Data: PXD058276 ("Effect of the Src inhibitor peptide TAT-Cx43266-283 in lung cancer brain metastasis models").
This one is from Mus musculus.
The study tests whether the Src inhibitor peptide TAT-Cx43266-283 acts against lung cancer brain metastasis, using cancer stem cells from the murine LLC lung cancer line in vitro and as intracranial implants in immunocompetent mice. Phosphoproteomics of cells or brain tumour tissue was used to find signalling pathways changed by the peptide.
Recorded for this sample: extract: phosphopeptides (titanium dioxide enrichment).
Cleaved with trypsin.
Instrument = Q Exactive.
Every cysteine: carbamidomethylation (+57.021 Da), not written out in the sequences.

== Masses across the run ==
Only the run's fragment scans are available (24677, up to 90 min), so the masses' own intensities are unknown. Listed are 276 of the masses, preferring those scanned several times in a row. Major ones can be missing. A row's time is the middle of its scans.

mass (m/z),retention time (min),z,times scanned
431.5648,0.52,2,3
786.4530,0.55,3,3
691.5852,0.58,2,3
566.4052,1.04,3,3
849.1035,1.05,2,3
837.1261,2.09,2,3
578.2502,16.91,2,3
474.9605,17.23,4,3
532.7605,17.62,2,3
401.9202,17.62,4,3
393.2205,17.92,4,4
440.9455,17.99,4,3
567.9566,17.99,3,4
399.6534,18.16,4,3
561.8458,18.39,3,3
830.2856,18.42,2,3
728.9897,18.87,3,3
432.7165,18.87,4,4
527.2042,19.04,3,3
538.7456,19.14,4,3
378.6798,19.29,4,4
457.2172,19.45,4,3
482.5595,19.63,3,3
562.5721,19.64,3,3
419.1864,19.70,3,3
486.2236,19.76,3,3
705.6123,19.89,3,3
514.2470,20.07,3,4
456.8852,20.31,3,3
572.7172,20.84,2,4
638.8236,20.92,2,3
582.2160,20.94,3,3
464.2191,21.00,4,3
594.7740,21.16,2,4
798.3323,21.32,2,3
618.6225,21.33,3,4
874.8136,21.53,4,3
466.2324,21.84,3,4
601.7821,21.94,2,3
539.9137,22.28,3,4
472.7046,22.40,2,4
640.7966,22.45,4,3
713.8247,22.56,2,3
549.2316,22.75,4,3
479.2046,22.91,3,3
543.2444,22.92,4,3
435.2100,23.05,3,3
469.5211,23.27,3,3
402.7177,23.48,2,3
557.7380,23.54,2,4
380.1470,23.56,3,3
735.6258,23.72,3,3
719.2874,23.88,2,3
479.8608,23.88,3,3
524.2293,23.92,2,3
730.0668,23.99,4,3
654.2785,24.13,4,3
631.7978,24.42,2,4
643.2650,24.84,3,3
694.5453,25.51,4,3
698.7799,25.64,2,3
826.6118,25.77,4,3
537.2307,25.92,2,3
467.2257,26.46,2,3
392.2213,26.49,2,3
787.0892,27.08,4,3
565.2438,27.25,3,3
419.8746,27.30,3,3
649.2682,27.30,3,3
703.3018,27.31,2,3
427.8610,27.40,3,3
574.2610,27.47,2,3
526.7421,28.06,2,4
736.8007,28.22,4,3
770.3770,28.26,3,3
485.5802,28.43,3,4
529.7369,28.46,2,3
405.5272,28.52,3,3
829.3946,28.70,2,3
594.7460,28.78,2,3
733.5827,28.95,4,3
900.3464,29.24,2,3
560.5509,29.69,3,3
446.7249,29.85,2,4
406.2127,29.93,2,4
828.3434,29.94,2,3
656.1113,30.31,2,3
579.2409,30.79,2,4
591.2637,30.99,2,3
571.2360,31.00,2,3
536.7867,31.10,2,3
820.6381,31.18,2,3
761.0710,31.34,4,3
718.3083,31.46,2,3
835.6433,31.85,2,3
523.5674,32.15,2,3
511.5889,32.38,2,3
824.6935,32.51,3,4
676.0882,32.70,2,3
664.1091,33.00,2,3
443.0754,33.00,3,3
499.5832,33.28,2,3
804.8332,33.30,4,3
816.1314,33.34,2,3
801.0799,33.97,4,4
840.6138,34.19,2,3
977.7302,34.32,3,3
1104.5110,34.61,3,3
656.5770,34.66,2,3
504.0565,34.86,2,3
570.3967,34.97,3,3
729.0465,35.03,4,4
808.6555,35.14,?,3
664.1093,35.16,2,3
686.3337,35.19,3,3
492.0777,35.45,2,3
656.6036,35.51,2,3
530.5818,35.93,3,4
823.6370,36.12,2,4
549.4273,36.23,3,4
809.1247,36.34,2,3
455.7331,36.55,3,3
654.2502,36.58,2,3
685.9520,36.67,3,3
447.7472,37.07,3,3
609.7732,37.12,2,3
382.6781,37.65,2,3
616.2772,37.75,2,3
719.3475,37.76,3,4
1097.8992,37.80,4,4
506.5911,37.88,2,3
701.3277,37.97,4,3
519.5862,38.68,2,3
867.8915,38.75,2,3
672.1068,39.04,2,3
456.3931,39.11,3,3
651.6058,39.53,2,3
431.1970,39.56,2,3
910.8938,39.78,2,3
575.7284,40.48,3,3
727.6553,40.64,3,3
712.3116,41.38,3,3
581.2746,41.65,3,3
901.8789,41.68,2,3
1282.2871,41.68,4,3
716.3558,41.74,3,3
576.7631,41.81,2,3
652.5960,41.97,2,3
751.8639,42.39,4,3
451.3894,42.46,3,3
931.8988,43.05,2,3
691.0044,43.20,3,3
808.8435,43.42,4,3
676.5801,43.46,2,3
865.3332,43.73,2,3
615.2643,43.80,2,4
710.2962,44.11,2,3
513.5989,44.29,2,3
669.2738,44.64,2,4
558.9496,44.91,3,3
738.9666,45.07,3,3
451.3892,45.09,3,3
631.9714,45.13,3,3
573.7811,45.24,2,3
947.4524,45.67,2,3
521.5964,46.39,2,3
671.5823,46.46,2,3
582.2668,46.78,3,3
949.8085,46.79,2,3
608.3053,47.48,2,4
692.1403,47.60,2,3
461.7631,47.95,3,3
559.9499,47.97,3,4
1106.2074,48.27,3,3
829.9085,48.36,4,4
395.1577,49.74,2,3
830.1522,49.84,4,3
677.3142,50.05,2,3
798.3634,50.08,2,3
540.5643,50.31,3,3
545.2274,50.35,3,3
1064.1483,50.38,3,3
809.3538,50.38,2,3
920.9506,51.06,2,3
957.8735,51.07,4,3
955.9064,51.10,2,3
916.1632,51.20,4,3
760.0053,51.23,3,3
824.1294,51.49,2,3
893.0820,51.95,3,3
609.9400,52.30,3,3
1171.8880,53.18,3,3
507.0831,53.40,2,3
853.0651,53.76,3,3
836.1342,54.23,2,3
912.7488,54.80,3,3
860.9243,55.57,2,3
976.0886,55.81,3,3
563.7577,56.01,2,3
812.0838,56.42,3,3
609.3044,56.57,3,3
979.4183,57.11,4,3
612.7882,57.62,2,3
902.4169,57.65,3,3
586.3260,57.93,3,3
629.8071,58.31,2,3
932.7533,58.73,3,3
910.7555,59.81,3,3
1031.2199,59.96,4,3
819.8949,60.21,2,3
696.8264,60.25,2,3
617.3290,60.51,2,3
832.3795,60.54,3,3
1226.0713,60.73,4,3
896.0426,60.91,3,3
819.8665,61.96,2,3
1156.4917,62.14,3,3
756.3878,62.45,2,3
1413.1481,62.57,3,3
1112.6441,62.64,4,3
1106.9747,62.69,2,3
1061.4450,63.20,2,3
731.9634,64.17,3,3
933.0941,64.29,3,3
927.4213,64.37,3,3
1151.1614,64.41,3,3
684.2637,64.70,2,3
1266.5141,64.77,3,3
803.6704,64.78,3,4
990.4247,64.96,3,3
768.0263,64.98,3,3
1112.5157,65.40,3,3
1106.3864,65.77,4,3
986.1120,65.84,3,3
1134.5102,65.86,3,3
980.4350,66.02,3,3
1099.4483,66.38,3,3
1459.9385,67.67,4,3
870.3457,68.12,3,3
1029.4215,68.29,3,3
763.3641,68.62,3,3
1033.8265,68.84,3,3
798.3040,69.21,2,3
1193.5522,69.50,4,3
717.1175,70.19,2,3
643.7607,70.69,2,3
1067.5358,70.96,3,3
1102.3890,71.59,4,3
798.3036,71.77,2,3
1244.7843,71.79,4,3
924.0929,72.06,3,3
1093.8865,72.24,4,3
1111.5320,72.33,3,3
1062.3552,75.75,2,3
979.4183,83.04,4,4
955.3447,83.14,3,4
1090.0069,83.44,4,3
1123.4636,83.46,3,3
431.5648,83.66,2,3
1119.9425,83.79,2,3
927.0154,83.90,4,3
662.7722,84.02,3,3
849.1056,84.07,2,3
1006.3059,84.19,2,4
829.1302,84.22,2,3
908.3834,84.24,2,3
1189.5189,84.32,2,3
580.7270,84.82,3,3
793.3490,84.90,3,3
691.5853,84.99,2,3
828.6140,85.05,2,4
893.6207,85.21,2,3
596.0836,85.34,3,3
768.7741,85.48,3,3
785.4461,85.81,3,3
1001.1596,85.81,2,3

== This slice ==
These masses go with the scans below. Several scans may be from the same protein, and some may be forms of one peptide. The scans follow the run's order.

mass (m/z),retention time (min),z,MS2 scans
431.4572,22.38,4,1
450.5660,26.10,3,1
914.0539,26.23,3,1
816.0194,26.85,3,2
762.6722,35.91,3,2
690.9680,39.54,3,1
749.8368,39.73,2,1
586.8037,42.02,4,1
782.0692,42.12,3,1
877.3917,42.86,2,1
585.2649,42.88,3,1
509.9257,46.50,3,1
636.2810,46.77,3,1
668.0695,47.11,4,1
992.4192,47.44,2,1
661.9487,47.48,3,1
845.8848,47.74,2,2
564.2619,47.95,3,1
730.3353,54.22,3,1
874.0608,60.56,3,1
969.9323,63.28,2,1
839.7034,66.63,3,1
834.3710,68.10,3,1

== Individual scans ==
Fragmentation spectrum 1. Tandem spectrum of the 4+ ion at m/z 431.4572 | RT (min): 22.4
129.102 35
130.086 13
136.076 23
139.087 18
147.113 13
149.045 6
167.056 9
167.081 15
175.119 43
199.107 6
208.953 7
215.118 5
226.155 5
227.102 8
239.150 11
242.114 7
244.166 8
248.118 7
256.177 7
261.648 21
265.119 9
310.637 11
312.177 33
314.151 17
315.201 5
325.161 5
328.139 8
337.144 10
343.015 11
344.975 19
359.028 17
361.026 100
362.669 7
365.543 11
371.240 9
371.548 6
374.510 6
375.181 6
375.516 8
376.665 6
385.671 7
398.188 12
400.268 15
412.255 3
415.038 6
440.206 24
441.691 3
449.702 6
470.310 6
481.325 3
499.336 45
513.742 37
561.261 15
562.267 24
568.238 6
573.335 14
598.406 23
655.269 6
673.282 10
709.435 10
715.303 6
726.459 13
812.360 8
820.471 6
Peak identities: y(1) 147.11, y(2) 244.17, y(3) 400.27, y(4) 499.34, y(5) 598.41, y(6) 726.46, y(1)-H2O 129.10, y(1)-NH3 130.09, y(2)-H2O 226.16, y(4)-H2O 481.33, y(6)-NH3 709.44, b(7)-H3PO4 673.28, b(7)-H3PO4(2+) 337.14, b(8)-H3PO4(2+) 385.67
Candidate sequences:
1) ANHHGSS(ph)PEQVVRPK (confidence 60%)
2) ANHHGS(ph)SPEQVVRPK (confidence 35%)
Same sequence; the site is what is uncertain.
From: E3 ubiquitin-protein ligase Praja-2 (Pja2, Q80U04)

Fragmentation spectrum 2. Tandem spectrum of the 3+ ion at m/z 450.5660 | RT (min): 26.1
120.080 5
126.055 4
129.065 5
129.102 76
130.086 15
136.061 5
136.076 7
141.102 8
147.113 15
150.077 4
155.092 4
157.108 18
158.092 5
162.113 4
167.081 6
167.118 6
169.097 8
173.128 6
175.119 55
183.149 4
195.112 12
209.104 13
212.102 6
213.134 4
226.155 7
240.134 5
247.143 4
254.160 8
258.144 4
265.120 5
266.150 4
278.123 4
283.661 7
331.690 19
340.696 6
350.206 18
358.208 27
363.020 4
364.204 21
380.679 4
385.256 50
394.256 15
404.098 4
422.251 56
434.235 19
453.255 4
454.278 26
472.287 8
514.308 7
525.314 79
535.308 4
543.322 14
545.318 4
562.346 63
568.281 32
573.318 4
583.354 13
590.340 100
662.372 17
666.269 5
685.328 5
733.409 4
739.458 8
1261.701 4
Peak identities: y(1) 175.12, y(3) 385.26, y(6)(2+) 380.68, b(2) 254.16, b(4) 422.25, b(6) 590.34, b(7)(2+) 364.20, y(1)-H2O 157.11, y(1)-NH3 158.09, y(4)-H3PO4 454.28, y(5)-H3PO4 525.31, y(6)-H3PO4 662.37, y(6)-H3PO4(2+) 331.69, y(7)-H3PO4 733.41, b(6)-NH3 573.32, b(9)-H3PO4(2+) 434.24, a(4) 394.26, a(6) 562.35, int. PA-CO 141.10, int. PP-CO 167.12, int. PA 169.10, int. PP 195.11, int. AH 209.10, int. APA 240.13, int. PPA 266.15
Candidate sequences:
1) RPPAPAHAS(ph)PIR (confidence 99%)
From: Nestin (Nes, Q6P5H2)

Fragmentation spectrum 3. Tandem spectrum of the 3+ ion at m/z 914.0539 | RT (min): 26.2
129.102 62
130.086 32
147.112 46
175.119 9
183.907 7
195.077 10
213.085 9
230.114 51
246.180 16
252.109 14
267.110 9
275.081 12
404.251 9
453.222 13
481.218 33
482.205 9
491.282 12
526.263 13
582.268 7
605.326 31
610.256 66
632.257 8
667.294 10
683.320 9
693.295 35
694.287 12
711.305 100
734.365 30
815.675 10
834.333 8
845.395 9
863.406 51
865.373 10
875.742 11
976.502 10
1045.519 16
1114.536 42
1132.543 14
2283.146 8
Peak identities: y(1) 147.11, y(2) 246.18, y(4) 404.25, y(5) 491.28, y(6) 605.33, y(7) 734.37, y(8) 863.41, y(9) 976.50, b(2) 230.11, b(4) 481.22, b(5) 610.26, b(6) 711.31, b(8) 865.37, y(1)-H2O 129.10, y(1)-NH3 130.09, y(8)-H2O 845.40, y(10)-H3PO4 1045.52, y(11)-H3PO4 1132.54, b(2)-NH3 213.09, b(6)-H2O 693.30, b(6)-NH3 694.29, a(4) 453.22, int. NH 252.11, int. HE 267.11, int. NC 275.08, int. PGKEN 526.26
Candidate sequences:
1) TQNHETPGKENCNSS(ph)IEENSGTVK (confidence 75%)
2) TQNHETPGKENCNS(ph)SIEENSGTVK (confidence 25%)
Same sequence; the site is what is uncertain.
From: Nestin (Nes, Q6P5H2)

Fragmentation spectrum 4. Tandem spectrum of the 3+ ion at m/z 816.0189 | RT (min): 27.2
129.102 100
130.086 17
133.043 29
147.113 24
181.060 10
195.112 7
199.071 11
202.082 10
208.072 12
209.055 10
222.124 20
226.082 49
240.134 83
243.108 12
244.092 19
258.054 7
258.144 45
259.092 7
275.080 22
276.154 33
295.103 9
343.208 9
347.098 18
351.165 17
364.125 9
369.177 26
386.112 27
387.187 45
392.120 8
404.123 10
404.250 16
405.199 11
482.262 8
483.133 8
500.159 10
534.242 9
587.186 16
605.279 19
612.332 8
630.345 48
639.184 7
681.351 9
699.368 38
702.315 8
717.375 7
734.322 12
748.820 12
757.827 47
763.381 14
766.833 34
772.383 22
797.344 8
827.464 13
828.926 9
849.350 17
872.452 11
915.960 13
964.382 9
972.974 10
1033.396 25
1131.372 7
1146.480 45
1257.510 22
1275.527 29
Peak identities: y(1) 147.11, y(2) 276.15, y(3) 404.25, y(5) 630.35, y(6) 797.34, b(2) 244.09, b(3) 404.12, y(1)-H2O 129.10, y(1)-NH3 130.09, y(2)-H2O 258.14, y(5)-H2O 612.33, y(6)-H3PO4 699.37, y(7)-H3PO4 827.46, y(14)-H3PO4(2+) 772.38, y(15)-H3PO4(2+) 828.93, y(17)-H3PO4(2+) 915.96, y(18)-H3PO4(2+) 972.97, b(2)-H2O 226.08, b(3)-H2O 386.11, b(4)-H2O 500.16, b(5)-H2O 587.19, int. EKE-H2O 369.18, int. EKE 387.19, imm(C(cam)) 133.04
Candidate sequences:
1) ENCNSSIEENSGTVKS(ph)PEKEK (confidence 99%)
From: Nestin (Nes, Q6P5H2)

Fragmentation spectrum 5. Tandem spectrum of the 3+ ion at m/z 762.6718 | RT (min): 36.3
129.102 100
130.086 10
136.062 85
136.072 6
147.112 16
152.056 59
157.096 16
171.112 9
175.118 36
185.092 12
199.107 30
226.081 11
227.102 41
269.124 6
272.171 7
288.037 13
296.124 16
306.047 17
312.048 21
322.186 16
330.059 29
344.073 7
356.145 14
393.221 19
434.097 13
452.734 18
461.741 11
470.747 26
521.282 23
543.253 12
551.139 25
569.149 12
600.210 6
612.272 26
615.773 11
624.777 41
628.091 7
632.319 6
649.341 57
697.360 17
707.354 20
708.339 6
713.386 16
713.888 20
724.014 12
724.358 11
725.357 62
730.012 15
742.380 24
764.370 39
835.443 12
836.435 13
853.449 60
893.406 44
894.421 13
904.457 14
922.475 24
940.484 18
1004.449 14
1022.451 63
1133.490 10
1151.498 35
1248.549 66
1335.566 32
Peak identities: y(1) 175.12, y(2) 322.19, y(3) 393.22, y(4) 521.28, y(5) 649.34, y(6) 764.37, y(7) 893.41, y(8) 1022.45, y(9) 1151.50, y(10) 1248.55, y(10)(2+) 624.78, y(11) 1335.57, b(4) 543.25, y(5)-NH3 632.32, y(8)-H2O 1004.45, y(9)-H2O 1133.49, y(10)-H2O(2+) 615.77, b(2)-NH3 269.12, b(5)-H3PO4 612.27, b(6)-H3PO4 725.36, b(7)-H3PO4 853.45, b(8)-H3PO4 940.48, b(8)-H3PO4(2+) 470.75, parent-H3PO4(3+) 730.01, int. SP-CO 157.10, int. SP 185.09, int. PE-CO 199.11, int. PE 227.10, int. PEE 356.15, int. PEEED 600.21
Candidate sequences:
1) ERQES(ph)LKSPEEEDQQAFR (confidence 95%)
From: Nestin (Nes, Q6P5H2)

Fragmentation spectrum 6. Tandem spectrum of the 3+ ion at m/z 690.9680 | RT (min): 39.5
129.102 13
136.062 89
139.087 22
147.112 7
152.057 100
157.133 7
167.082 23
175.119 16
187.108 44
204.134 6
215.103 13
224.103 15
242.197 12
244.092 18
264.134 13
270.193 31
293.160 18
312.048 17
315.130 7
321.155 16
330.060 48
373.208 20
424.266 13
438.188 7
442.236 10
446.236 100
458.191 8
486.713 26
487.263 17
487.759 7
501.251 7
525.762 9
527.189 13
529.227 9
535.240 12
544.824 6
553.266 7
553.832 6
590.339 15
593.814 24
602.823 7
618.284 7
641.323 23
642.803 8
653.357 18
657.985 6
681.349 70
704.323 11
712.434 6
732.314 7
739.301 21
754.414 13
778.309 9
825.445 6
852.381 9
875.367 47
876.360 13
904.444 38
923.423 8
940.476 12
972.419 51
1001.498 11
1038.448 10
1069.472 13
Peak identities: y(1) 175.12, y(4) 446.24, y(6) 618.28, y(7) 778.31, y(8) 875.37, y(8)(2+) 438.19, y(9) 972.42, y(9)(2+) 486.71, y(10) 1069.47, y(10)(2+) 535.24, b(2) 270.19, b(4) 424.27, b(6) 681.35, b(9)-H3PO4 904.44, b(10)-H3PO4 1001.50, b(10)-H3PO4(2+) 501.25, a(2) 242.20, a(6) 653.36, int. PPCGD 527.19
Candidate sequences:
1) RLPGPCPGS(ph)PPPCGDPSSR (confidence 99%)
From: Calcium binding protein 1 (Cabp1, D3Z1M4)

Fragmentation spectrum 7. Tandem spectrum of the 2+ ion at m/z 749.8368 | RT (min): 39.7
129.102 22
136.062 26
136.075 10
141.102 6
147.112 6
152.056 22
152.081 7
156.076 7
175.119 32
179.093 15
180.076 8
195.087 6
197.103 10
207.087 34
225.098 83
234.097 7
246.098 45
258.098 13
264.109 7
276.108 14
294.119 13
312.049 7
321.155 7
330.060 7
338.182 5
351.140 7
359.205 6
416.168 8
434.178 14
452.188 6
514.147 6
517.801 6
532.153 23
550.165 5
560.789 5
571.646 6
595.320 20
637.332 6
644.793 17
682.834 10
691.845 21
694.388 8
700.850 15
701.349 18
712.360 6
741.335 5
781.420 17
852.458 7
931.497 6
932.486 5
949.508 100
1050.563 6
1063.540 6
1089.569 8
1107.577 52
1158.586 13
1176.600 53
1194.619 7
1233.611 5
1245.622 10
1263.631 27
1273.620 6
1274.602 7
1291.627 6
Peak identities: y(1) 175.12, y(2) 338.18, y(5) 595.32, y(6) 694.39, y(7) 781.42, y(8) 852.46, y(9) 949.51, y(10) 1050.56, y(11) 1107.58, b(2) 225.10, b(5) 550.17, y(2)-NH3 321.16, y(9)-H2O 931.50, y(9)-NH3 932.49, y(11)-H2O 1089.57, y(12)-H3PO4 1176.60, y(13)-H3PO4 1263.63, b(2)-H2O 207.09, b(3)-H3PO4 294.12, b(4)-H3PO4 351.14, b(5)-H3PO4 452.19, b(5)-H2O 532.15, a(2) 197.10, parent-H3PO4(2+) 700.85, imm(Y) 136.08, parent-H3PO4(2+) M+1 701.35
Candidate sequences:
1) HSS(ph)GTPASVGSLYR (confidence 90%)
2) HSSGT(ph)PASVGSLYR (confidence 10%)
Same sequence; the site is what is uncertain.
From: Chromobox protein homolog 8 (Cbx8, Q9QXV1)

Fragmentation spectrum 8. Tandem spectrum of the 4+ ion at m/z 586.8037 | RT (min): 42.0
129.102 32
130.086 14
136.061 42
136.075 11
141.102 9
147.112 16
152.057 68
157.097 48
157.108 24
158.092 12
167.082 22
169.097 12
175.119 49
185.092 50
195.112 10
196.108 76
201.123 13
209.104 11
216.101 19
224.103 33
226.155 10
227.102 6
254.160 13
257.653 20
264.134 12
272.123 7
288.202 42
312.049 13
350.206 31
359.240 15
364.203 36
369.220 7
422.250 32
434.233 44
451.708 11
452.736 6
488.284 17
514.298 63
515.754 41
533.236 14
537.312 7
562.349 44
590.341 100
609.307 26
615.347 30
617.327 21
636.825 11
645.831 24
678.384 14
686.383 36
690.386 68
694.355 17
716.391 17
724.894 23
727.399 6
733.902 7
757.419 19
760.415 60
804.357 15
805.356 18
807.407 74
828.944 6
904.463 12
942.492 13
Relative to scan 2, the neutral mass is about 994.51 Da heavier. Shared peaks include that scan's b(2), b(4), b(6), b(7)(2+) and y(1).
Peak identities: y(1) 175.12, y(3) 359.24, y(4) 488.28, y(5) 617.33, y(6) 716.39, y(8) 942.49, y(12)(2+) 690.39, y(16)(3+) 609.31, b(2) 254.16, b(4) 422.25, b(6) 590.34, b(7) 727.40, b(7)(2+) 364.20, y(1)-H2O 157.11, y(1)-NH3 158.09, y(13)-H3PO4(2+) 724.89, y(14)-H3PO4(2+) 760.42, y(15)-H3PO4(2+) 828.94, b(9)-H3PO4(2+) 434.23, a(6) 562.35
Candidate sequences:
1) RPPAPAHAS(ph)PIRAPEVEELAR (confidence 99%)
From: Nestin (Nes, Q6P5H2)

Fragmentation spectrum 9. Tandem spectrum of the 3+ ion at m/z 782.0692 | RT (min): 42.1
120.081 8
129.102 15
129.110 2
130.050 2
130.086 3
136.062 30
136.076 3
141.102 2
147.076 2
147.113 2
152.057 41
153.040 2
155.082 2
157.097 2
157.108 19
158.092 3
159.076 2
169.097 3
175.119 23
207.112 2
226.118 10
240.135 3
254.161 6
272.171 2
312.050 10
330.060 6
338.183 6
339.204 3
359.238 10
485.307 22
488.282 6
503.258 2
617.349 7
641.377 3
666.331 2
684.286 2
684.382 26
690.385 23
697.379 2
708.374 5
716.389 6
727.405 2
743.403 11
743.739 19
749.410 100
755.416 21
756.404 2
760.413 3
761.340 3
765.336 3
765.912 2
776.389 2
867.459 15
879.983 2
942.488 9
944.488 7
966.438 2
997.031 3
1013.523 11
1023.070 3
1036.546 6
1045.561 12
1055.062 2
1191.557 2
The same neutral mass as scan 8, at another charge and at about the same time. Recurring here: scan 8's b(2), b(7), y(1), y(3), y(4), y(6), y(8) and y(12)(2+).
Peak identities: y(1) 175.12, y(3) 359.24, y(4) 488.28, y(6) 716.39, y(8) 942.49, y(9) 1013.52, y(12)(2+) 690.39, b(2) 254.16, b(7) 727.41, y(1)-H2O 157.11, y(1)-NH3 158.09, y(14)-H3PO4(2+) 760.41, y(19)-H3PO4(2+) 997.03, y(20)-H3PO4(2+) 1045.56, b(9)-H3PO4 867.46, b(12)-H3PO4(2+) 617.35, b(15)-H3PO4(2+) 765.91, b(18)-H3PO4(2+) 944.49, b(20)-H3PO4(2+) 1036.55, parent-H3PO4(3+) 749.41, parent-NH3(3+) 776.39, int. PA-CO 141.10, int. PA 169.10, int. APA 240.14
Candidate sequences:
1) RPPAPAHAS(ph)PIRAPEVEELAR (confidence 99%)
From: Nestin (Nes, Q6P5H2)

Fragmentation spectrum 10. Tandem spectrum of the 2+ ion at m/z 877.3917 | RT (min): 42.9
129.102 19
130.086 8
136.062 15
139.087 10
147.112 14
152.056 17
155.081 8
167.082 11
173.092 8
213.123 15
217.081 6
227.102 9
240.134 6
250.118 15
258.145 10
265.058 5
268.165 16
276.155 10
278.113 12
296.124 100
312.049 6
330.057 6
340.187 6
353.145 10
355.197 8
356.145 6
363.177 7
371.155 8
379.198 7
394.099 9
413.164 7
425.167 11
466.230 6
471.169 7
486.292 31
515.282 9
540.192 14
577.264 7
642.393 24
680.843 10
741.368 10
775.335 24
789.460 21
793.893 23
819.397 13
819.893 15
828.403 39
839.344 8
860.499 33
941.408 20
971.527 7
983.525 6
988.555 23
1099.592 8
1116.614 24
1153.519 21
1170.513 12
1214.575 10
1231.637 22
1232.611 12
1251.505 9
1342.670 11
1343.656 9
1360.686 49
Peak identities: y(1) 147.11, y(2) 276.16, y(4) 486.29, y(5) 642.39, y(6) 789.46, y(7) 860.50, y(8) 988.56, y(9) 1116.61, y(10) 1231.64, y(11) 1360.69, y(11)(2+) 680.84, y(13)(2+) 793.89, b(2) 265.06, b(3) 394.10, y(1)-H2O 129.10, y(1)-NH3 130.09, y(2)-H2O 258.15, y(8)-NH3 971.53, y(9)-NH3 1099.59, y(11)-H2O 1342.67, y(11)-NH3 1343.66, b(2)-H3PO4 167.08, b(3)-H3PO4 296.12, b(4)-H3PO4 425.17, b(5)-H3PO4 540.19, b(10)-H3PO4 1170.51, parent-H3PO4(2+) 828.40, int. PE 227.10, int. PLE 340.19, int. PEE 356.15, int. PEED 471.17
Candidate sequences:
1) S(ph)PEEDQQAFRPLEK (confidence 99%)
From: Nestin (Nes, Q6P5H2)

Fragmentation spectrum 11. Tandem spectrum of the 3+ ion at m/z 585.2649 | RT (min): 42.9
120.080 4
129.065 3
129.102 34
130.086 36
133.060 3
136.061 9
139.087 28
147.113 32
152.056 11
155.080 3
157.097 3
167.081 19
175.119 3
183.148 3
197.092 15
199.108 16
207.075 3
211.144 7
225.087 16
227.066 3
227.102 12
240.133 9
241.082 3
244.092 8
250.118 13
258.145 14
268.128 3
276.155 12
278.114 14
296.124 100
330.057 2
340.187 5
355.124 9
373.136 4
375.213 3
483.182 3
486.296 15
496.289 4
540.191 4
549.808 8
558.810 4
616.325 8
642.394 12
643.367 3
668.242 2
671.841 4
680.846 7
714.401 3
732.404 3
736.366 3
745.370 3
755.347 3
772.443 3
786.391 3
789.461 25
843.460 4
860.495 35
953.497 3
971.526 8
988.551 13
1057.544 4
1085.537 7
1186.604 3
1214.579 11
Same neutral mass as scan 10, in a different charge state and at about the same time. Recurring here: scan 10's y(1), y(2), y(4), y(5), y(6), y(7), y(8) and y(11)(2+).
Peak identities: y(1) 147.11, y(2) 276.16, y(4) 486.30, y(5) 642.39, y(6) 789.46, y(7) 860.50, y(8) 988.55, y(9)(2+) 558.81, y(10)(2+) 616.33, y(11)(2+) 680.85, y(12)(2+) 745.37, y(1)-H2O 129.10, y(1)-NH3 130.09, y(2)-H2O 258.15, y(8)-NH3 971.53, y(9)-H2O(2+) 549.81, y(11)-H2O(2+) 671.84, y(12)-H2O(2+) 736.37, b(2)-H3PO4 167.08, b(3)-H3PO4 296.12, b(5)-H3PO4 540.19, b(13)-H3PO4(2+) 755.35, int. PL-CO 183.15, int. PE-CO 199.11, int. PL 211.14, int. PE 227.10, int. DQ 244.09, int. PLE 340.19, int. EDQ-H2O 355.12, int. EDQ 373.14, int. AFR 375.21, int. RPLE 496.29, imm(F) 120.08
Candidate sequences:
1) S(ph)PEEDQQAFRPLEK (confidence 99%)
From: Nestin (Nes, Q6P5H2)

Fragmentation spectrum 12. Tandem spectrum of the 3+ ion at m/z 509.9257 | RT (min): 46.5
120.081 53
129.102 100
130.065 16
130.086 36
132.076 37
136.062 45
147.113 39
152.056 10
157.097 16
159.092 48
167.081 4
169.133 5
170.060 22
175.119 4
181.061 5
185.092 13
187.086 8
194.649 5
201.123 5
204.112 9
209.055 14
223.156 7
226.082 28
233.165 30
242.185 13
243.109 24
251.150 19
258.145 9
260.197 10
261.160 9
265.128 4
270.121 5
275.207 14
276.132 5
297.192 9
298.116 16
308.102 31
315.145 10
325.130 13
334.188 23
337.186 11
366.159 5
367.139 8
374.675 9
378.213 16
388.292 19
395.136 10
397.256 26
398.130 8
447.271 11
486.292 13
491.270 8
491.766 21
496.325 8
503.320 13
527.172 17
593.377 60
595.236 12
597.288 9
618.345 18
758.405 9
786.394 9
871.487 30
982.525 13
Peak identities: y(1) 147.11, y(2) 260.20, y(3) 397.26, y(4) 496.33, y(5) 593.38, y(5)(2+) 297.19, b(2) 261.16, y(1)-H2O 129.10, y(1)-NH3 130.09, y(2)-H2O 242.19, a(2) 233.17, int. PVH 334.19, int. PVHL 447.27, imm(F) 120.08
Candidate sequences:
1) LFQEDNGMPVHLK (confidence 95%)
From: Cytochrome c oxidase subunit 7A2, mitochondrial (Cox7a2, P48771)

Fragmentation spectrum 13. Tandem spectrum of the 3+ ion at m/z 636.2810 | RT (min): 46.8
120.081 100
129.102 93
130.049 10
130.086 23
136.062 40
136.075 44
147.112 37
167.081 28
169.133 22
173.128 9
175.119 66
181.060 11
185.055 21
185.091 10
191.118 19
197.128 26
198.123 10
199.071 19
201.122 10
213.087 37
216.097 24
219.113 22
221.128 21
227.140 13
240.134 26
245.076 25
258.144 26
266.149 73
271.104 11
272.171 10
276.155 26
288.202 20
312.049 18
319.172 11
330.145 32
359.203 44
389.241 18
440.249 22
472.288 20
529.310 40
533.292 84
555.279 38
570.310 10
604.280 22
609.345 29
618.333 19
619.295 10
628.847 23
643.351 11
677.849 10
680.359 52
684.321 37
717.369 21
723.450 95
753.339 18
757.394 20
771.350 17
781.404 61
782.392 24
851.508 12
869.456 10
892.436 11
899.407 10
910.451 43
Peak identities: y(1) 147.11, y(2) 276.16, y(3) 389.24, y(5) 533.29, y(6) 680.36, y(7) 781.40, y(8) 910.45, y(1)-H2O 129.10, y(1)-NH3 130.09, y(2)-H2O 258.14, y(8)-H2O 892.44, b(2)-H3PO4 198.12, b(4)-H3PO4 440.25, b(5)-H3PO4 555.28, b(6)-H3PO4 684.32, b(7)-H3PO4 771.35, b(8)-H3PO4 899.41, imm(F) 120.08
Candidate sequences:
1) KS(ph)LEDESQETFGSLEK (confidence 99%)
From: Nestin (Nes, Q6P5H2)

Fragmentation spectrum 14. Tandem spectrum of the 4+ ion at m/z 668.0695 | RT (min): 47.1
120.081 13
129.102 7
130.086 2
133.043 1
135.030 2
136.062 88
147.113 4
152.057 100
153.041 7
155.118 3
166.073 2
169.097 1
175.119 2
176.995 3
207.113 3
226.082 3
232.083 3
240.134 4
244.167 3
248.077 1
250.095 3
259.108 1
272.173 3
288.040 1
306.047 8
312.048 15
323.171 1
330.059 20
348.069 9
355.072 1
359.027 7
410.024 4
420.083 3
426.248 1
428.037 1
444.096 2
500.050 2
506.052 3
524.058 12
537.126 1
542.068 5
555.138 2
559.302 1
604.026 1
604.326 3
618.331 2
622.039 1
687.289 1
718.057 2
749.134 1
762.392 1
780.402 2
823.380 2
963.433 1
Peak identities: no assignments
Candidate sequences: no peptide assigned

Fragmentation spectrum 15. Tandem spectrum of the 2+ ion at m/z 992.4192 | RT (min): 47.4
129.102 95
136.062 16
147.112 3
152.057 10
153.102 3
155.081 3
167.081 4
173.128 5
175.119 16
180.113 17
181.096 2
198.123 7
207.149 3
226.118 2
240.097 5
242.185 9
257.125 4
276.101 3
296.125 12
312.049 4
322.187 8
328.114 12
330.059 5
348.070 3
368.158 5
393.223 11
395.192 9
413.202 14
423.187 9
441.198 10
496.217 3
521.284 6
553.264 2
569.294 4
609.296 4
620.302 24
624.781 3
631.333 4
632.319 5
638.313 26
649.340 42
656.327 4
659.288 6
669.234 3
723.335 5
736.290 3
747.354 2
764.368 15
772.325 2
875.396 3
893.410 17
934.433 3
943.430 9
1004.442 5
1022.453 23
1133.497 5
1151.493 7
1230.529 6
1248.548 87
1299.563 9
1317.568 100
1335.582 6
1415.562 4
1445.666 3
Against scan 5, this peptide measures about 302.17 Da lighter. The peaks in common include that scan's y(4), y(5), y(6), y(7), y(8), y(9), y(10) and y(10)(2+).
Peak identities: y(1) 175.12, y(2) 322.19, y(3) 393.22, y(4) 521.28, y(5) 649.34, y(6) 764.37, y(7) 893.41, y(8) 1022.45, y(9) 1151.49, y(10) 1248.55, y(10)(2+) 624.78, y(12)(2+) 772.33, b(3) 328.11, b(4) 441.20, b(5) 569.29, b(6) 736.29, y(5)-NH3 632.32, y(7)-H2O 875.40, y(8)-H2O 1004.44, y(10)-H2O 1230.53, y(11)-H3PO4 1317.57, y(11)-H3PO4(2+) 659.29, y(12)-H3PO4 1445.67, y(12)-H3PO4(2+) 723.34, b(4)-H2O 423.19, b(6)-H3PO4 638.31, a(4) 413.20, parent-H3PO4(2+) 943.43, int. LK 242.19, int. QQ 257.13, int. SLKS(ph) 496.22
Candidate sequences:
1) (pyro)-QESLKS(ph)PEEEDQQAFR (confidence 99%)
From: Nestin (Nes, Q6P5H2)

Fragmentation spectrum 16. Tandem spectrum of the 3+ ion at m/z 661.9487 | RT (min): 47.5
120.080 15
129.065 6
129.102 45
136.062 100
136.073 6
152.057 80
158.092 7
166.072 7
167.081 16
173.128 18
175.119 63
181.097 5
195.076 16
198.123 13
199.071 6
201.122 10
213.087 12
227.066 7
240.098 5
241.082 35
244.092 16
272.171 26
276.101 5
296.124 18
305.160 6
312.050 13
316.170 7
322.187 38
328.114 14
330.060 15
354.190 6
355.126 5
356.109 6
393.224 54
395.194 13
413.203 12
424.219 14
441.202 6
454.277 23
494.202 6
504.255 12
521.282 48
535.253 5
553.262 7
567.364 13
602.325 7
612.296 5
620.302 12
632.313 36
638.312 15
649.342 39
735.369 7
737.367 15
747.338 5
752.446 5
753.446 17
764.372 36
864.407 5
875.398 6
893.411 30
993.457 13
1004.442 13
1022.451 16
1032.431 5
Same neutral mass as scan 15, at another charge and at about the same time. Shared peaks include scan 15's y(1), y(2), y(3), y(4), y(5), y(6), y(7) and y(8).
Peak identities: y(1) 175.12, y(2) 322.19, y(3) 393.22, y(4) 521.28, y(5) 649.34, y(6) 764.37, y(7) 893.41, y(8) 1022.45, b(2) 241.08, b(3) 328.11, b(4) 441.20, y(1)-NH3 158.09, y(2)-NH3 305.16, y(4)-NH3 504.26, y(5)-NH3 632.31, y(6)-NH3 747.34, y(7)-H2O 875.40, y(8)-H2O 1004.44, b(6)-H3PO4 638.31, b(7)-H3PO4 735.37, b(8)-H3PO4 864.41, b(9)-H3PO4 993.46, a(2) 213.09, a(4) 413.20, int. SL-CO 173.13, int. SL 201.12, int. DQ 244.09, imm(F) 120.08
Candidate sequences:
1) (pyro)-QESLKS(ph)PEEEDQQAFR (confidence 99%)
From: Nestin (Nes, Q6P5H2)

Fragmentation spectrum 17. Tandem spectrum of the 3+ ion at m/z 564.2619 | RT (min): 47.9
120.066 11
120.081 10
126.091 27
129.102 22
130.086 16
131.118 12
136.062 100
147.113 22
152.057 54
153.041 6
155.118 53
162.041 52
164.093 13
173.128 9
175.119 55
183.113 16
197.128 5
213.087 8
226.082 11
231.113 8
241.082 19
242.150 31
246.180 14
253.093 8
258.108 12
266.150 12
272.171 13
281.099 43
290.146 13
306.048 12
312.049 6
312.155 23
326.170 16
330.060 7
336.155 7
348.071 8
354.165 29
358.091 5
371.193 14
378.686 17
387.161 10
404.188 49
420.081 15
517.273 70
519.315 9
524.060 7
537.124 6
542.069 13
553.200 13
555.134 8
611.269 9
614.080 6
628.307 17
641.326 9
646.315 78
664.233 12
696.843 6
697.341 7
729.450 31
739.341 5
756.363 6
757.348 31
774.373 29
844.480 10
Peak identities: y(1) 147.11, y(2) 246.18, y(3)(2+) 173.13, y(5) 519.32, y(7) 729.45, y(8) 844.48, y(12)(2+) 641.33, y(1)-H2O 129.10, y(1)-NH3 130.09, y(13)-H2O(2+) 696.84, y(13)-NH3(2+) 697.34, b(2)-H3PO4 183.11, b(3)-H3PO4 312.16, a(2) 253.09
Candidate sequences:
1) S(ph)LEGENHDPLSSVVK (confidence 90%)
From: Nestin (Nes, Q6P5H2)

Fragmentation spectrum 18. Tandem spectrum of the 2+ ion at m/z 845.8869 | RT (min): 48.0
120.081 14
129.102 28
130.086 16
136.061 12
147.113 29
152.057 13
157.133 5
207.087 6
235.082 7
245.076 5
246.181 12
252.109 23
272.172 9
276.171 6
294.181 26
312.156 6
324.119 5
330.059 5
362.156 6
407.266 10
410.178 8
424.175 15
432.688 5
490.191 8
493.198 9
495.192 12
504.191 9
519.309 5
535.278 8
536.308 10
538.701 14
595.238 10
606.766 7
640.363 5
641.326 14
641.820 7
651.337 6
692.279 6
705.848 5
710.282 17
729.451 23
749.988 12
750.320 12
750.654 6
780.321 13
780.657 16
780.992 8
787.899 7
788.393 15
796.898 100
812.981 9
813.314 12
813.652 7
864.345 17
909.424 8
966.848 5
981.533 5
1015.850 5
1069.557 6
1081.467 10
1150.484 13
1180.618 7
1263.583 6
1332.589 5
The same neutral mass as scan 17, at another charge and at about the same time. The peaks in common include scan 17's y(1), y(2), y(5), y(7) and y(12)(2+).
Peak identities: y(1) 147.11, y(2) 246.18, y(5) 519.31, y(7) 729.45, y(9) 981.53, y(12)(2+) 641.33, y(13)(2+) 705.85, y(1)-H2O 129.10, y(1)-NH3 130.09, b(3)-H3PO4 312.16, b(8)-H3PO4 864.35, parent-H3PO4(2+) 796.90
Candidate sequences:
1) S(ph)LEGENHDPLSSVVK (confidence 99%)
From: Nestin (Nes, Q6P5H2)

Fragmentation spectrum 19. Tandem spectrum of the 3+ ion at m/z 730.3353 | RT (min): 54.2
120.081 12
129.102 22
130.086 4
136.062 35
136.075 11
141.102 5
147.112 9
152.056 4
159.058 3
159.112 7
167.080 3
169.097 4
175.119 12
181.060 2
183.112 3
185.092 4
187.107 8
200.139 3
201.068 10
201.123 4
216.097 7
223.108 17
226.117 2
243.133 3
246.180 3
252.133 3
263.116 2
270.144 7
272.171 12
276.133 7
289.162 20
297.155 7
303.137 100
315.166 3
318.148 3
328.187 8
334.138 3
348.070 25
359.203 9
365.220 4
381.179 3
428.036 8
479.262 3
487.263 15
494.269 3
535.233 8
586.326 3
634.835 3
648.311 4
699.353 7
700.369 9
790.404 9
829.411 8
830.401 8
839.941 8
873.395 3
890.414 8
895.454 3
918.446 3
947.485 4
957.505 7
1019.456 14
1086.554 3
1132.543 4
Peak identities: y(1) 175.12, y(2) 272.17, y(3) 359.20, y(4) 487.26, y(5) 586.33, y(6) 700.37, y(7) 829.41, y(8) 957.51, y(8)(2+) 479.26, y(9) 1086.55, b(2) 187.11, b(3) 315.17, y(11)-H3PO4(2+) 634.84, y(12)-H3PO4(2+) 699.35, b(2)-H2O 169.10, b(3)-H2O 297.16, a(2) 159.11
Candidate sequences:
1) VSQVS(ph)LES(ph)LEKENVQSPR (confidence 95%)
From: Nestin (Nes, Q6P5H2)

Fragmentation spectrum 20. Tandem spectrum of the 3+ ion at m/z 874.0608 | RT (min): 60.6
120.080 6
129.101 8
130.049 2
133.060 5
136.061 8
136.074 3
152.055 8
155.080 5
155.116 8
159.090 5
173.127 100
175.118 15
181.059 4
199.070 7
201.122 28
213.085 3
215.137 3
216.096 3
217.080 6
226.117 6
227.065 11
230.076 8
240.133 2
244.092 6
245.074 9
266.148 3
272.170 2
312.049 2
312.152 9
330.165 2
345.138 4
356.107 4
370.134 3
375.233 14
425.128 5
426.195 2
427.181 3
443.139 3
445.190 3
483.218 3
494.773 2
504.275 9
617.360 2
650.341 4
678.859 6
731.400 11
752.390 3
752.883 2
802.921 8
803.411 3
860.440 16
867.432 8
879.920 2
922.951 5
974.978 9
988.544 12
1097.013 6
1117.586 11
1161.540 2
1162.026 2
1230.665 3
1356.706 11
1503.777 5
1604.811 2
Peak identities: y(1) 175.12, y(3) 375.23, y(4) 504.28, y(5) 617.36, y(6) 731.40, y(7) 860.44, y(8) 988.54, y(8)(2+) 494.77, y(9) 1117.59, y(10) 1230.67, b(2) 201.12, b(3) 330.17, b(4) 445.19, y(11)-H3PO4(2+) 650.34, y(12)-H3PO4 1356.71, y(12)-H3PO4(2+) 678.86, y(13)-H3PO4 1503.78, y(13)-H3PO4(2+) 752.39, y(14)-H3PO4 1604.81, y(14)-H3PO4(2+) 802.92, y(15)-H3PO4(2+) 867.43, y(17)-H3PO4(2+) 974.98, y(19)-H3PO4(2+) 1097.01, y(20)-H3PO4(2+) 1161.54, b(3)-H2O 312.15, b(4)-H2O 427.18, a(2) 173.13, int. ES-H2O 199.07, int. SQ 216.10, int. ES 217.08, int. ED-H2O 227.07, int. EN 244.09, int. ED 245.07, int. ESQ 345.14, imm(F) 120.08
Candidate sequences:
1) SLEDESQETFGS(ph)LEKENLESLR (confidence 99%)
From: Nestin (Nes, Q6P5H2)

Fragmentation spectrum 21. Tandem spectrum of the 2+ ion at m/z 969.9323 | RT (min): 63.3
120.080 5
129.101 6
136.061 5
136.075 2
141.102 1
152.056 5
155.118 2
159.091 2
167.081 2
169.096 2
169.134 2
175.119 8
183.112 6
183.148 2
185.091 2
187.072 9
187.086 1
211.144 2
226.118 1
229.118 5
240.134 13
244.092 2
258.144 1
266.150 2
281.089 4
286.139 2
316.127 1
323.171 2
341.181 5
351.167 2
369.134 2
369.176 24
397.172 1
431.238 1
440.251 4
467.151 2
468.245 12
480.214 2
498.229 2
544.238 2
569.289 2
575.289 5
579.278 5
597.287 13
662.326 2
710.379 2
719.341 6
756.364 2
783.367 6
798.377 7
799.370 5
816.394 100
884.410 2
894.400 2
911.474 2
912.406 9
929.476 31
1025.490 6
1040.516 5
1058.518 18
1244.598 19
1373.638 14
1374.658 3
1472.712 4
Peak identities: y(1) 175.12, y(3) 431.24, y(5) 575.29, y(6) 662.33, y(7) 719.34, y(8) 816.39, y(9) 929.48, y(10) 1058.52, y(11) 1244.60, y(12) 1373.64, y(13) 1472.71, b(2) 281.09, b(4) 467.15, y(8)-H2O 798.38, y(8)-NH3 799.37, y(9)-H2O 911.47, y(10)-H2O 1040.52, b(2)-H3PO4 183.11, b(3)-H3PO4 240.13, b(4)-H3PO4 369.18, b(5)-H3PO4 468.25, b(6)-H3PO4 597.29, b(7)-H3PO4 783.37, b(8)-H3PO4 912.41, b(9)-H3PO4 1025.49, int. LP-CO 183.15, int. GE 187.07, int. LP 211.14, int. EV 229.12, int. GEV 286.14, int. EW 316.13, int. EVEW 544.24, imm(W) 159.09
Candidate sequences:
1) S(ph)LGEVEWELPGSGSQQR (confidence 99%)
From: Nestin (Nes, Q6P5H2)

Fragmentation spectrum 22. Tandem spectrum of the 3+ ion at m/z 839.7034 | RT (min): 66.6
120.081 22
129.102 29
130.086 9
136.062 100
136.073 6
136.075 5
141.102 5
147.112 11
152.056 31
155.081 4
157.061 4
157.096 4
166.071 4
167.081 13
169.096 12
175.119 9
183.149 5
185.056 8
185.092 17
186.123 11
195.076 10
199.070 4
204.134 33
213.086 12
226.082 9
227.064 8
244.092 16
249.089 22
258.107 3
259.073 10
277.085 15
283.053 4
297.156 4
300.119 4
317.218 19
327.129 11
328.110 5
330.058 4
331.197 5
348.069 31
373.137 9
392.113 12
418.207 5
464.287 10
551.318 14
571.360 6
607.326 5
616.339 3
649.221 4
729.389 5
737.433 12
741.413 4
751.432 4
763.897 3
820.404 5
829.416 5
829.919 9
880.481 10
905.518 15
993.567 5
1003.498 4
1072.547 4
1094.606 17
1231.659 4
Peak identities: y(1) 147.11, y(2) 204.13, y(3) 317.22, y(4) 464.29, y(5) 551.32, y(7) 751.43, y(8) 880.48, y(9) 993.57, y(10) 1094.61, y(11) 1231.66, y(11)(2+) 616.34, y(13)(2+) 729.39, b(2) 277.09, b(3) 392.11, b(5) 649.22, y(1)-H2O 129.10, y(1)-NH3 130.09, y(2)-H2O 186.12, y(11)-H2O(2+) 607.33, y(14)-H3PO4(2+) 763.90, y(15)-H3PO4(2+) 829.42, b(2)-CH4SO 213.09, b(2)-H2O 259.07, a(2) 249.09, int. EDQ 373.14, imm(F) 120.08, y(15)-H3PO4(2+) M+1 829.92
Candidate sequences:
1) M(ox)EDQELMS(ph)PEHTLETVSFLGK (confidence 99%)
From: Nestin (Nes, Q6P5H2)

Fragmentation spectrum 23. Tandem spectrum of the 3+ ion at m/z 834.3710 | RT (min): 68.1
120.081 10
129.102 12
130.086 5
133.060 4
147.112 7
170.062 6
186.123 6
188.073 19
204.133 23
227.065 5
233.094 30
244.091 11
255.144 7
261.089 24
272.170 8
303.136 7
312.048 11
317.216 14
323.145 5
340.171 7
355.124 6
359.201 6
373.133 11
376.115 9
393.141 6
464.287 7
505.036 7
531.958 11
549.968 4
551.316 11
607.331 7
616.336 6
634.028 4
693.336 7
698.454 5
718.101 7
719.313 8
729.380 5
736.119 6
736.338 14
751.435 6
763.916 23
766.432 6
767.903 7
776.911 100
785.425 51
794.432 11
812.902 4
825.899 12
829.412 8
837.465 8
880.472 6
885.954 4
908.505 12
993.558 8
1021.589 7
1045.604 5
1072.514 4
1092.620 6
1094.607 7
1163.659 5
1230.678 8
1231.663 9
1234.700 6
Against scan 22, the neutral mass is about 16.00 Da lighter. The peaks in common include that scan's y(5), y(7), y(8), y(9), y(10), y(11), y(11)(2+) and y(13)(2+). Shifted by that mass: scan 22's b(2) to 261.09, b(3) to 376.12.
Peak identities: y(1) 147.11, y(2) 204.13, y(3) 317.22, y(4) 464.29, y(5) 551.32, y(7) 751.44, y(8) 880.47, y(9) 993.56, y(10) 1094.61, y(11) 1231.66, y(11)(2+) 616.34, y(13)(2+) 729.38, b(2) 261.09, b(3) 376.12, y(1)-H2O 129.10, y(1)-NH3 130.09, y(2)-H2O 186.12, y(11)-H2O(2+) 607.33, y(15)-H3PO4(2+) 829.41, y(16)-H3PO4(2+) 885.95, a(2) 233.09, int. EDQ-H2O 355.12, int. EDQ 373.13, imm(F) 120.08
Candidate sequences:
1) MEDQELMS(ph)PEHTLETVSFLGK (confidence 99%)
From: Nestin (Nes, Q6P5H2)

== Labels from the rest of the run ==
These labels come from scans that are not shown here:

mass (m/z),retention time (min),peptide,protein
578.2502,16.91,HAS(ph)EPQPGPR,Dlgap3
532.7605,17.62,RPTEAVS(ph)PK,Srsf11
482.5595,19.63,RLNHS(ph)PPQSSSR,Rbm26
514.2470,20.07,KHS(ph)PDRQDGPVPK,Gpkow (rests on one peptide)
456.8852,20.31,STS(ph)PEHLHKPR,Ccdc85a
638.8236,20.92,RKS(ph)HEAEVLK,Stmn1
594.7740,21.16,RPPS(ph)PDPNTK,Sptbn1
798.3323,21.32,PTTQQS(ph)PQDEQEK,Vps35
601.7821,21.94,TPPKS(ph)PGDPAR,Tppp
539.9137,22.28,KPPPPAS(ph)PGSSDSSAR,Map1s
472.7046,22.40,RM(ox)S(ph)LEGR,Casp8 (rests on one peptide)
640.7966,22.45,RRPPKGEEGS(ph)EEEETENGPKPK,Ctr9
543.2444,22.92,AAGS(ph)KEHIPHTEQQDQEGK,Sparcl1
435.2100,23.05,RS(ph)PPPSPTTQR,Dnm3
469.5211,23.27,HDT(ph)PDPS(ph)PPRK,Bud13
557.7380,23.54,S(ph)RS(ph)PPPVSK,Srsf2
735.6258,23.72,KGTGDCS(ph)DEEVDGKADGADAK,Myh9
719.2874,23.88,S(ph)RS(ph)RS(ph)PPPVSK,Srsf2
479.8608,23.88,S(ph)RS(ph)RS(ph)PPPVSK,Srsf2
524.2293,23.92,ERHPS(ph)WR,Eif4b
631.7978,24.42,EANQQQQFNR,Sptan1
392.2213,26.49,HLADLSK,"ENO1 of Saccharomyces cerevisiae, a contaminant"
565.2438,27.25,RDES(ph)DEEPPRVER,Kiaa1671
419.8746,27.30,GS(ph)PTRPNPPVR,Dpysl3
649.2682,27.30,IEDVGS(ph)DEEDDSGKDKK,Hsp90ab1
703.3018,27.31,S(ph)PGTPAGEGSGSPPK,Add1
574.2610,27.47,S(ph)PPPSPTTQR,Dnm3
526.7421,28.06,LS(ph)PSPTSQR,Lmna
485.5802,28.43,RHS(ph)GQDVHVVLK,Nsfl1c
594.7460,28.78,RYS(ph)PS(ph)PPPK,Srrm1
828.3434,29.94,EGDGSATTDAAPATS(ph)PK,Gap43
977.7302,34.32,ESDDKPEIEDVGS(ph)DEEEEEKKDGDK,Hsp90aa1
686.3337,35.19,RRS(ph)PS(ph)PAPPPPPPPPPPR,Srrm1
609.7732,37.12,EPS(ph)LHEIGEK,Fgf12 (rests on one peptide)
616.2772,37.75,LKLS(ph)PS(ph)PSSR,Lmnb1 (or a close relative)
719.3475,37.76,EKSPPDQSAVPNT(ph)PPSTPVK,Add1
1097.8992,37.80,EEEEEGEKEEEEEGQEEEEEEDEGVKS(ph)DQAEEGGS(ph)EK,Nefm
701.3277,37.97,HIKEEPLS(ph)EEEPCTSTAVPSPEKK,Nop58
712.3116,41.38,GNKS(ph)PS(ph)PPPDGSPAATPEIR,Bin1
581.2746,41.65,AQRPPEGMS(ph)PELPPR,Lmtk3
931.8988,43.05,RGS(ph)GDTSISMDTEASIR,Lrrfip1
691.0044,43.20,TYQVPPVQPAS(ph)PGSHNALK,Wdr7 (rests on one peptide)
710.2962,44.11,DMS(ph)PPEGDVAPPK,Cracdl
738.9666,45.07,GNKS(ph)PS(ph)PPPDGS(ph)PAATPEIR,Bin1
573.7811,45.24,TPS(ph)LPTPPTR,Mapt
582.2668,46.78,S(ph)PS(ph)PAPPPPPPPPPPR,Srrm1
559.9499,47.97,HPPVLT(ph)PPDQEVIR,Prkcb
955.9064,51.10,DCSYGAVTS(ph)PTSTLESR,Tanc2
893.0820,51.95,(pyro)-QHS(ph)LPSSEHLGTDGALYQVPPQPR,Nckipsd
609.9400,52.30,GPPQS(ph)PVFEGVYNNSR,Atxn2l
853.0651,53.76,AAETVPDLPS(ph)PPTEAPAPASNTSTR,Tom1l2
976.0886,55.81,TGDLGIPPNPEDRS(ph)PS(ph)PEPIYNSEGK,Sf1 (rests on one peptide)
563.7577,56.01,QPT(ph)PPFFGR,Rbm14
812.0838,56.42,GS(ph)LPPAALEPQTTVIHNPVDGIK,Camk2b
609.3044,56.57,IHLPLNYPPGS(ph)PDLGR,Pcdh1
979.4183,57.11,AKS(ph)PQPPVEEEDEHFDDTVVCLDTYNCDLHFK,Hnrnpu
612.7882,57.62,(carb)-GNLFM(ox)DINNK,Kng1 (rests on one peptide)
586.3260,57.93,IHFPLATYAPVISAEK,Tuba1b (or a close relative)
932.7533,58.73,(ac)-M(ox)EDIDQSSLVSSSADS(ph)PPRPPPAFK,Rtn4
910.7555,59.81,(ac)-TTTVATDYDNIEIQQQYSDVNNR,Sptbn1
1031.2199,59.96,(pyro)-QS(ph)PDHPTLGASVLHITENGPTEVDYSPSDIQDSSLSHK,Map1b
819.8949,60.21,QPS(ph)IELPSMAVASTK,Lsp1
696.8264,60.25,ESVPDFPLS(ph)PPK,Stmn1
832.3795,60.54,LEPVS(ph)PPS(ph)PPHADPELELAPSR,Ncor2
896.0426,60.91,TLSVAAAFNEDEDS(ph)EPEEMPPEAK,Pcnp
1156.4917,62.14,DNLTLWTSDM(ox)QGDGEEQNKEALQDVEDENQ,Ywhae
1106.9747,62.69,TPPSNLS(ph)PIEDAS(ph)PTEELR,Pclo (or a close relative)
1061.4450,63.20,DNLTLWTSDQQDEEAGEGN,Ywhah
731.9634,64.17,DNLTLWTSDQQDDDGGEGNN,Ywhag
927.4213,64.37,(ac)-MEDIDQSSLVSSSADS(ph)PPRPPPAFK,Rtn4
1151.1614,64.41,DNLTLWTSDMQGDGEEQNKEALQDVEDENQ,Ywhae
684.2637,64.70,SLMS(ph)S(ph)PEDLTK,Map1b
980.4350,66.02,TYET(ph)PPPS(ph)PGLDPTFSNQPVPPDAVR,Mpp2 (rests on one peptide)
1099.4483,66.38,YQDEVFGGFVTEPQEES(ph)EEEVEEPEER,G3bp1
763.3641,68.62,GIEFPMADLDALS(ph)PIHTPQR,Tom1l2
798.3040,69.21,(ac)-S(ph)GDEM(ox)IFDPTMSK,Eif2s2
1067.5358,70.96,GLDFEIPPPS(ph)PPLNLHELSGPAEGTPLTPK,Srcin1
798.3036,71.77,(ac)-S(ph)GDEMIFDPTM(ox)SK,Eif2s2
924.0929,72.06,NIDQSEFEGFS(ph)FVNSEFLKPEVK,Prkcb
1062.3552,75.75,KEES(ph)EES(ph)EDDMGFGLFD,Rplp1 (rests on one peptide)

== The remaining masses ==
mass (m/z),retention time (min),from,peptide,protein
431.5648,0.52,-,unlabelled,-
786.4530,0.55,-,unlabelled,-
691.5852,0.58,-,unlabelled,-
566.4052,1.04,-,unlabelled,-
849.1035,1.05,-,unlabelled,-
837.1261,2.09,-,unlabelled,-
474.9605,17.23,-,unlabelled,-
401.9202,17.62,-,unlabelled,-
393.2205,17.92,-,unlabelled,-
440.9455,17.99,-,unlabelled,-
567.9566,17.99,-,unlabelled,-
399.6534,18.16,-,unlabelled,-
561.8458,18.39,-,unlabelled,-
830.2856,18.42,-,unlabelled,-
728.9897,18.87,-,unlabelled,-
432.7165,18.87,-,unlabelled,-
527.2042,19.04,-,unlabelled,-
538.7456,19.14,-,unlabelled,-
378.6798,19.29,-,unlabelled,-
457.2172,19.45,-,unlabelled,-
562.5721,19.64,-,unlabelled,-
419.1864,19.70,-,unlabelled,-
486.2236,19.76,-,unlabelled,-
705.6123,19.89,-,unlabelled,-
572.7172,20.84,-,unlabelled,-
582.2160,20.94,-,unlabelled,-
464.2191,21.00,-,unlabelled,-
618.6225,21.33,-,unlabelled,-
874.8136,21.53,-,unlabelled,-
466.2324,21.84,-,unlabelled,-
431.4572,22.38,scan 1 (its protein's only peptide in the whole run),ANHHGSS(ph)PEQVVRPK (site uncertain),Pja2 (rests on one peptide)
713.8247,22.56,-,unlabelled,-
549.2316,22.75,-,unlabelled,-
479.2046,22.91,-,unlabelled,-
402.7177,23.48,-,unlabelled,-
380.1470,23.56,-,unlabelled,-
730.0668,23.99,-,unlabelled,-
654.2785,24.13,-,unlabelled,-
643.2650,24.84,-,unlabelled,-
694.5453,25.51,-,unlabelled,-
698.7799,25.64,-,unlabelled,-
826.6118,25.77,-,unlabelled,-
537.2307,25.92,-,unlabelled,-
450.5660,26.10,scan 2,RPPAPAHAS(ph)PIR,Nes
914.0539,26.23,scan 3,TQNHETPGKENCNSS(ph)IEENSGTVK (site uncertain),Nes
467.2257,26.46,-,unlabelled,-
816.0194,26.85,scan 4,ENCNSSIEENSGTVKS(ph)PEKEK,Nes
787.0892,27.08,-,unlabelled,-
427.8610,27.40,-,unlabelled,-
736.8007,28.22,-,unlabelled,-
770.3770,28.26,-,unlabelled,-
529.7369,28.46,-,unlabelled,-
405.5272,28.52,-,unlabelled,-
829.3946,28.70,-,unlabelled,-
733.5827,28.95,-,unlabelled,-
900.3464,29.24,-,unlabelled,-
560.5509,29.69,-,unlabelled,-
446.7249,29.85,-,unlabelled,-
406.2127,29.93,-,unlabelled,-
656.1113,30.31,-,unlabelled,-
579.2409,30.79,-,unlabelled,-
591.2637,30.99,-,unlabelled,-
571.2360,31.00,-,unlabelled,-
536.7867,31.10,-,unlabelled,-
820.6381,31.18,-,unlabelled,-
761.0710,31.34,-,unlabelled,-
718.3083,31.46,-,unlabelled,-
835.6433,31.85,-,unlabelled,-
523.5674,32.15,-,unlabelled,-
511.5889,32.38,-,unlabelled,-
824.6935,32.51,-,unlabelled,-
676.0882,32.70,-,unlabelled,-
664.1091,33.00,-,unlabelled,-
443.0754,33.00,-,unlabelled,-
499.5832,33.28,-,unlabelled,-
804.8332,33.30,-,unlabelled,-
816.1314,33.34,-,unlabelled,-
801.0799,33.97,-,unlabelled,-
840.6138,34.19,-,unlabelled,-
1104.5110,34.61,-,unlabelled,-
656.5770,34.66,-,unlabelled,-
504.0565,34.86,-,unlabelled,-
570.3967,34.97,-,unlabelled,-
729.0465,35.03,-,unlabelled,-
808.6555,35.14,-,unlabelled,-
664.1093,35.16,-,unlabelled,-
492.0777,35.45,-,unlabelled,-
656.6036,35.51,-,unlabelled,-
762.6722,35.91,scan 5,ERQES(ph)LKSPEEEDQQAFR,Nes
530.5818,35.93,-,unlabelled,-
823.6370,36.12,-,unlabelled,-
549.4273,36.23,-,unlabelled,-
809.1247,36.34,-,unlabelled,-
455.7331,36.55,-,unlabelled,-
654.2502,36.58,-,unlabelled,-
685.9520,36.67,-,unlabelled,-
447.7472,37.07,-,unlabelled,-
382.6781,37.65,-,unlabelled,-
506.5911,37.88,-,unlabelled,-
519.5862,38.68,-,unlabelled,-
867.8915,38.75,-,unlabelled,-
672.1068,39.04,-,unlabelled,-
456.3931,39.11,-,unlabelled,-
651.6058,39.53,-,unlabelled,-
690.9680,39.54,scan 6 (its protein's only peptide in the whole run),RLPGPCPGS(ph)PPPCGDPSSR,Cabp1 (rests on one peptide)
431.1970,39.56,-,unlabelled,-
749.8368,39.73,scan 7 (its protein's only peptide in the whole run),HSS(ph)GTPASVGSLYR (site uncertain),Cbx8 (rests on one peptide)
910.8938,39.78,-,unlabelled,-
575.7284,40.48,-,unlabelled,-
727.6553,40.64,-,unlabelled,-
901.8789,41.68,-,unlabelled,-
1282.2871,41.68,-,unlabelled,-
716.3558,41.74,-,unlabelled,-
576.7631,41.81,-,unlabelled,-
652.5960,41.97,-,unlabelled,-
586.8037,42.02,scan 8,RPPAPAHAS(ph)PIRAPEVEELAR,Nes
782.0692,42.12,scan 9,RPPAPAHAS(ph)PIRAPEVEELAR,Nes
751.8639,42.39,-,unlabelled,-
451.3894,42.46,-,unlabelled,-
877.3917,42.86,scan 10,S(ph)PEEDQQAFRPLEK,Nes
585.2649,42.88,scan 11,S(ph)PEEDQQAFRPLEK,Nes
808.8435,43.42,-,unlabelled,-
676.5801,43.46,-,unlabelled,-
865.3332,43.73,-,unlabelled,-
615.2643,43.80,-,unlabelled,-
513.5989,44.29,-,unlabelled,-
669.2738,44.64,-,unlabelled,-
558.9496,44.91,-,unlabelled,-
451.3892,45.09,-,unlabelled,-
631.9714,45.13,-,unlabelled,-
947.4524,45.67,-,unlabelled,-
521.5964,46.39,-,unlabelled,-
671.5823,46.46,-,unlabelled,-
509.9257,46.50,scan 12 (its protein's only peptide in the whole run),LFQEDNGMPVHLK,Cox7a2 (rests on one peptide)
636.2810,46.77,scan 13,KS(ph)LEDESQETFGSLEK,Nes
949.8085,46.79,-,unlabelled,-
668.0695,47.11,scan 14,unlabelled,-
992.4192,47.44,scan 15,(pyro)-QESLKS(ph)PEEEDQQAFR,Nes
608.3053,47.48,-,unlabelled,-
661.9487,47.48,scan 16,(pyro)-QESLKS(ph)PEEEDQQAFR,Nes
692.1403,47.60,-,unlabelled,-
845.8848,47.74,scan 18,S(ph)LEGENHDPLSSVVK,Nes
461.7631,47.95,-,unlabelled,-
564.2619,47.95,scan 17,S(ph)LEGENHDPLSSVVK,Nes
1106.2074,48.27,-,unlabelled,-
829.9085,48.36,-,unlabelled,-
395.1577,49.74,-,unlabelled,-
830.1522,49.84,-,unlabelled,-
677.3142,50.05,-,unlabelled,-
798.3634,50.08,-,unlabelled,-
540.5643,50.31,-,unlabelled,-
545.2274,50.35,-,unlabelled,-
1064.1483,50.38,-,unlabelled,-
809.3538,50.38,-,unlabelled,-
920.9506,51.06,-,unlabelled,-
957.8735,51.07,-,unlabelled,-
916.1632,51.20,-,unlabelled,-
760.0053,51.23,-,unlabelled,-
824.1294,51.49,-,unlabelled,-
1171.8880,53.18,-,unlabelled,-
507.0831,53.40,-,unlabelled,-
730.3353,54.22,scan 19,VSQVS(ph)LES(ph)LEKENVQSPR,Nes
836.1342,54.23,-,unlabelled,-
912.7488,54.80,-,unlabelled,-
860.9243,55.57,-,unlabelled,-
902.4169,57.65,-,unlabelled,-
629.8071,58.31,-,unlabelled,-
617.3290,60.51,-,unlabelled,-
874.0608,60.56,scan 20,SLEDESQETFGS(ph)LEKENLESLR,Nes
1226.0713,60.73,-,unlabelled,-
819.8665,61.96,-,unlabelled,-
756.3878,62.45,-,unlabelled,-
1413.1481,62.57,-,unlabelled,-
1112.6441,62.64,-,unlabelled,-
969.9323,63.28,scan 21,S(ph)LGEVEWELPGSGSQQR,Nes
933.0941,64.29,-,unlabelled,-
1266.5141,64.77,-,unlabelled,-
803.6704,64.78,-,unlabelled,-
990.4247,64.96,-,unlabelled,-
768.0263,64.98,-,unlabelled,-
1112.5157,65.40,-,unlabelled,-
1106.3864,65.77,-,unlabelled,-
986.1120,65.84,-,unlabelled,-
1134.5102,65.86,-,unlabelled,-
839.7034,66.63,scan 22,M(ox)EDQELMS(ph)PEHTLETVSFLGK,Nes
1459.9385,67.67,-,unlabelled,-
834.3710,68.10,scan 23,MEDQELMS(ph)PEHTLETVSFLGK,Nes
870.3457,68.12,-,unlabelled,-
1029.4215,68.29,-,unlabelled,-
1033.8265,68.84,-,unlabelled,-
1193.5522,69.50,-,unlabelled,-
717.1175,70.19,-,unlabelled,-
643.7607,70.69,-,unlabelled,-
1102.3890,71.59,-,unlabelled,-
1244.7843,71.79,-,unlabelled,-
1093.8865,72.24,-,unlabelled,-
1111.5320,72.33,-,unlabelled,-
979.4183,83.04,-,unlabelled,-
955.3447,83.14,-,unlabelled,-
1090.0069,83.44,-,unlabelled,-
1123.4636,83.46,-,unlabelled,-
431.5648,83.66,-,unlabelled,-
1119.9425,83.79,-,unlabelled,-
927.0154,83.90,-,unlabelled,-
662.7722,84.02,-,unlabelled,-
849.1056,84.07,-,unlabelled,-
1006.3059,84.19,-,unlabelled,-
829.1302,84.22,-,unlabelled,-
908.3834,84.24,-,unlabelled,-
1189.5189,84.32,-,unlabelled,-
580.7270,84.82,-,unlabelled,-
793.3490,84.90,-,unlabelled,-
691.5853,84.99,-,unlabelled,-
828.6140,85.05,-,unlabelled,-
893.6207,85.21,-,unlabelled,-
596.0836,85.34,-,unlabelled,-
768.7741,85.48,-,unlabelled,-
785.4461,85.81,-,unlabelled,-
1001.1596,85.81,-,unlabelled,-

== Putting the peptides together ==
- Scans 2, 3, 4, 5, 8, 9, 10, 11, 13, 15, 16, 17, 18, 19, 20, 21, 22 and 23: 13 peptides of Nestin (Nes, Q6P5H2). These scans cover residues 161-181, 551-580, 616-636, 688-701, 724-741, 879-896, 977-991, 1009-1031 and 1216-1232 of its 1864 residues.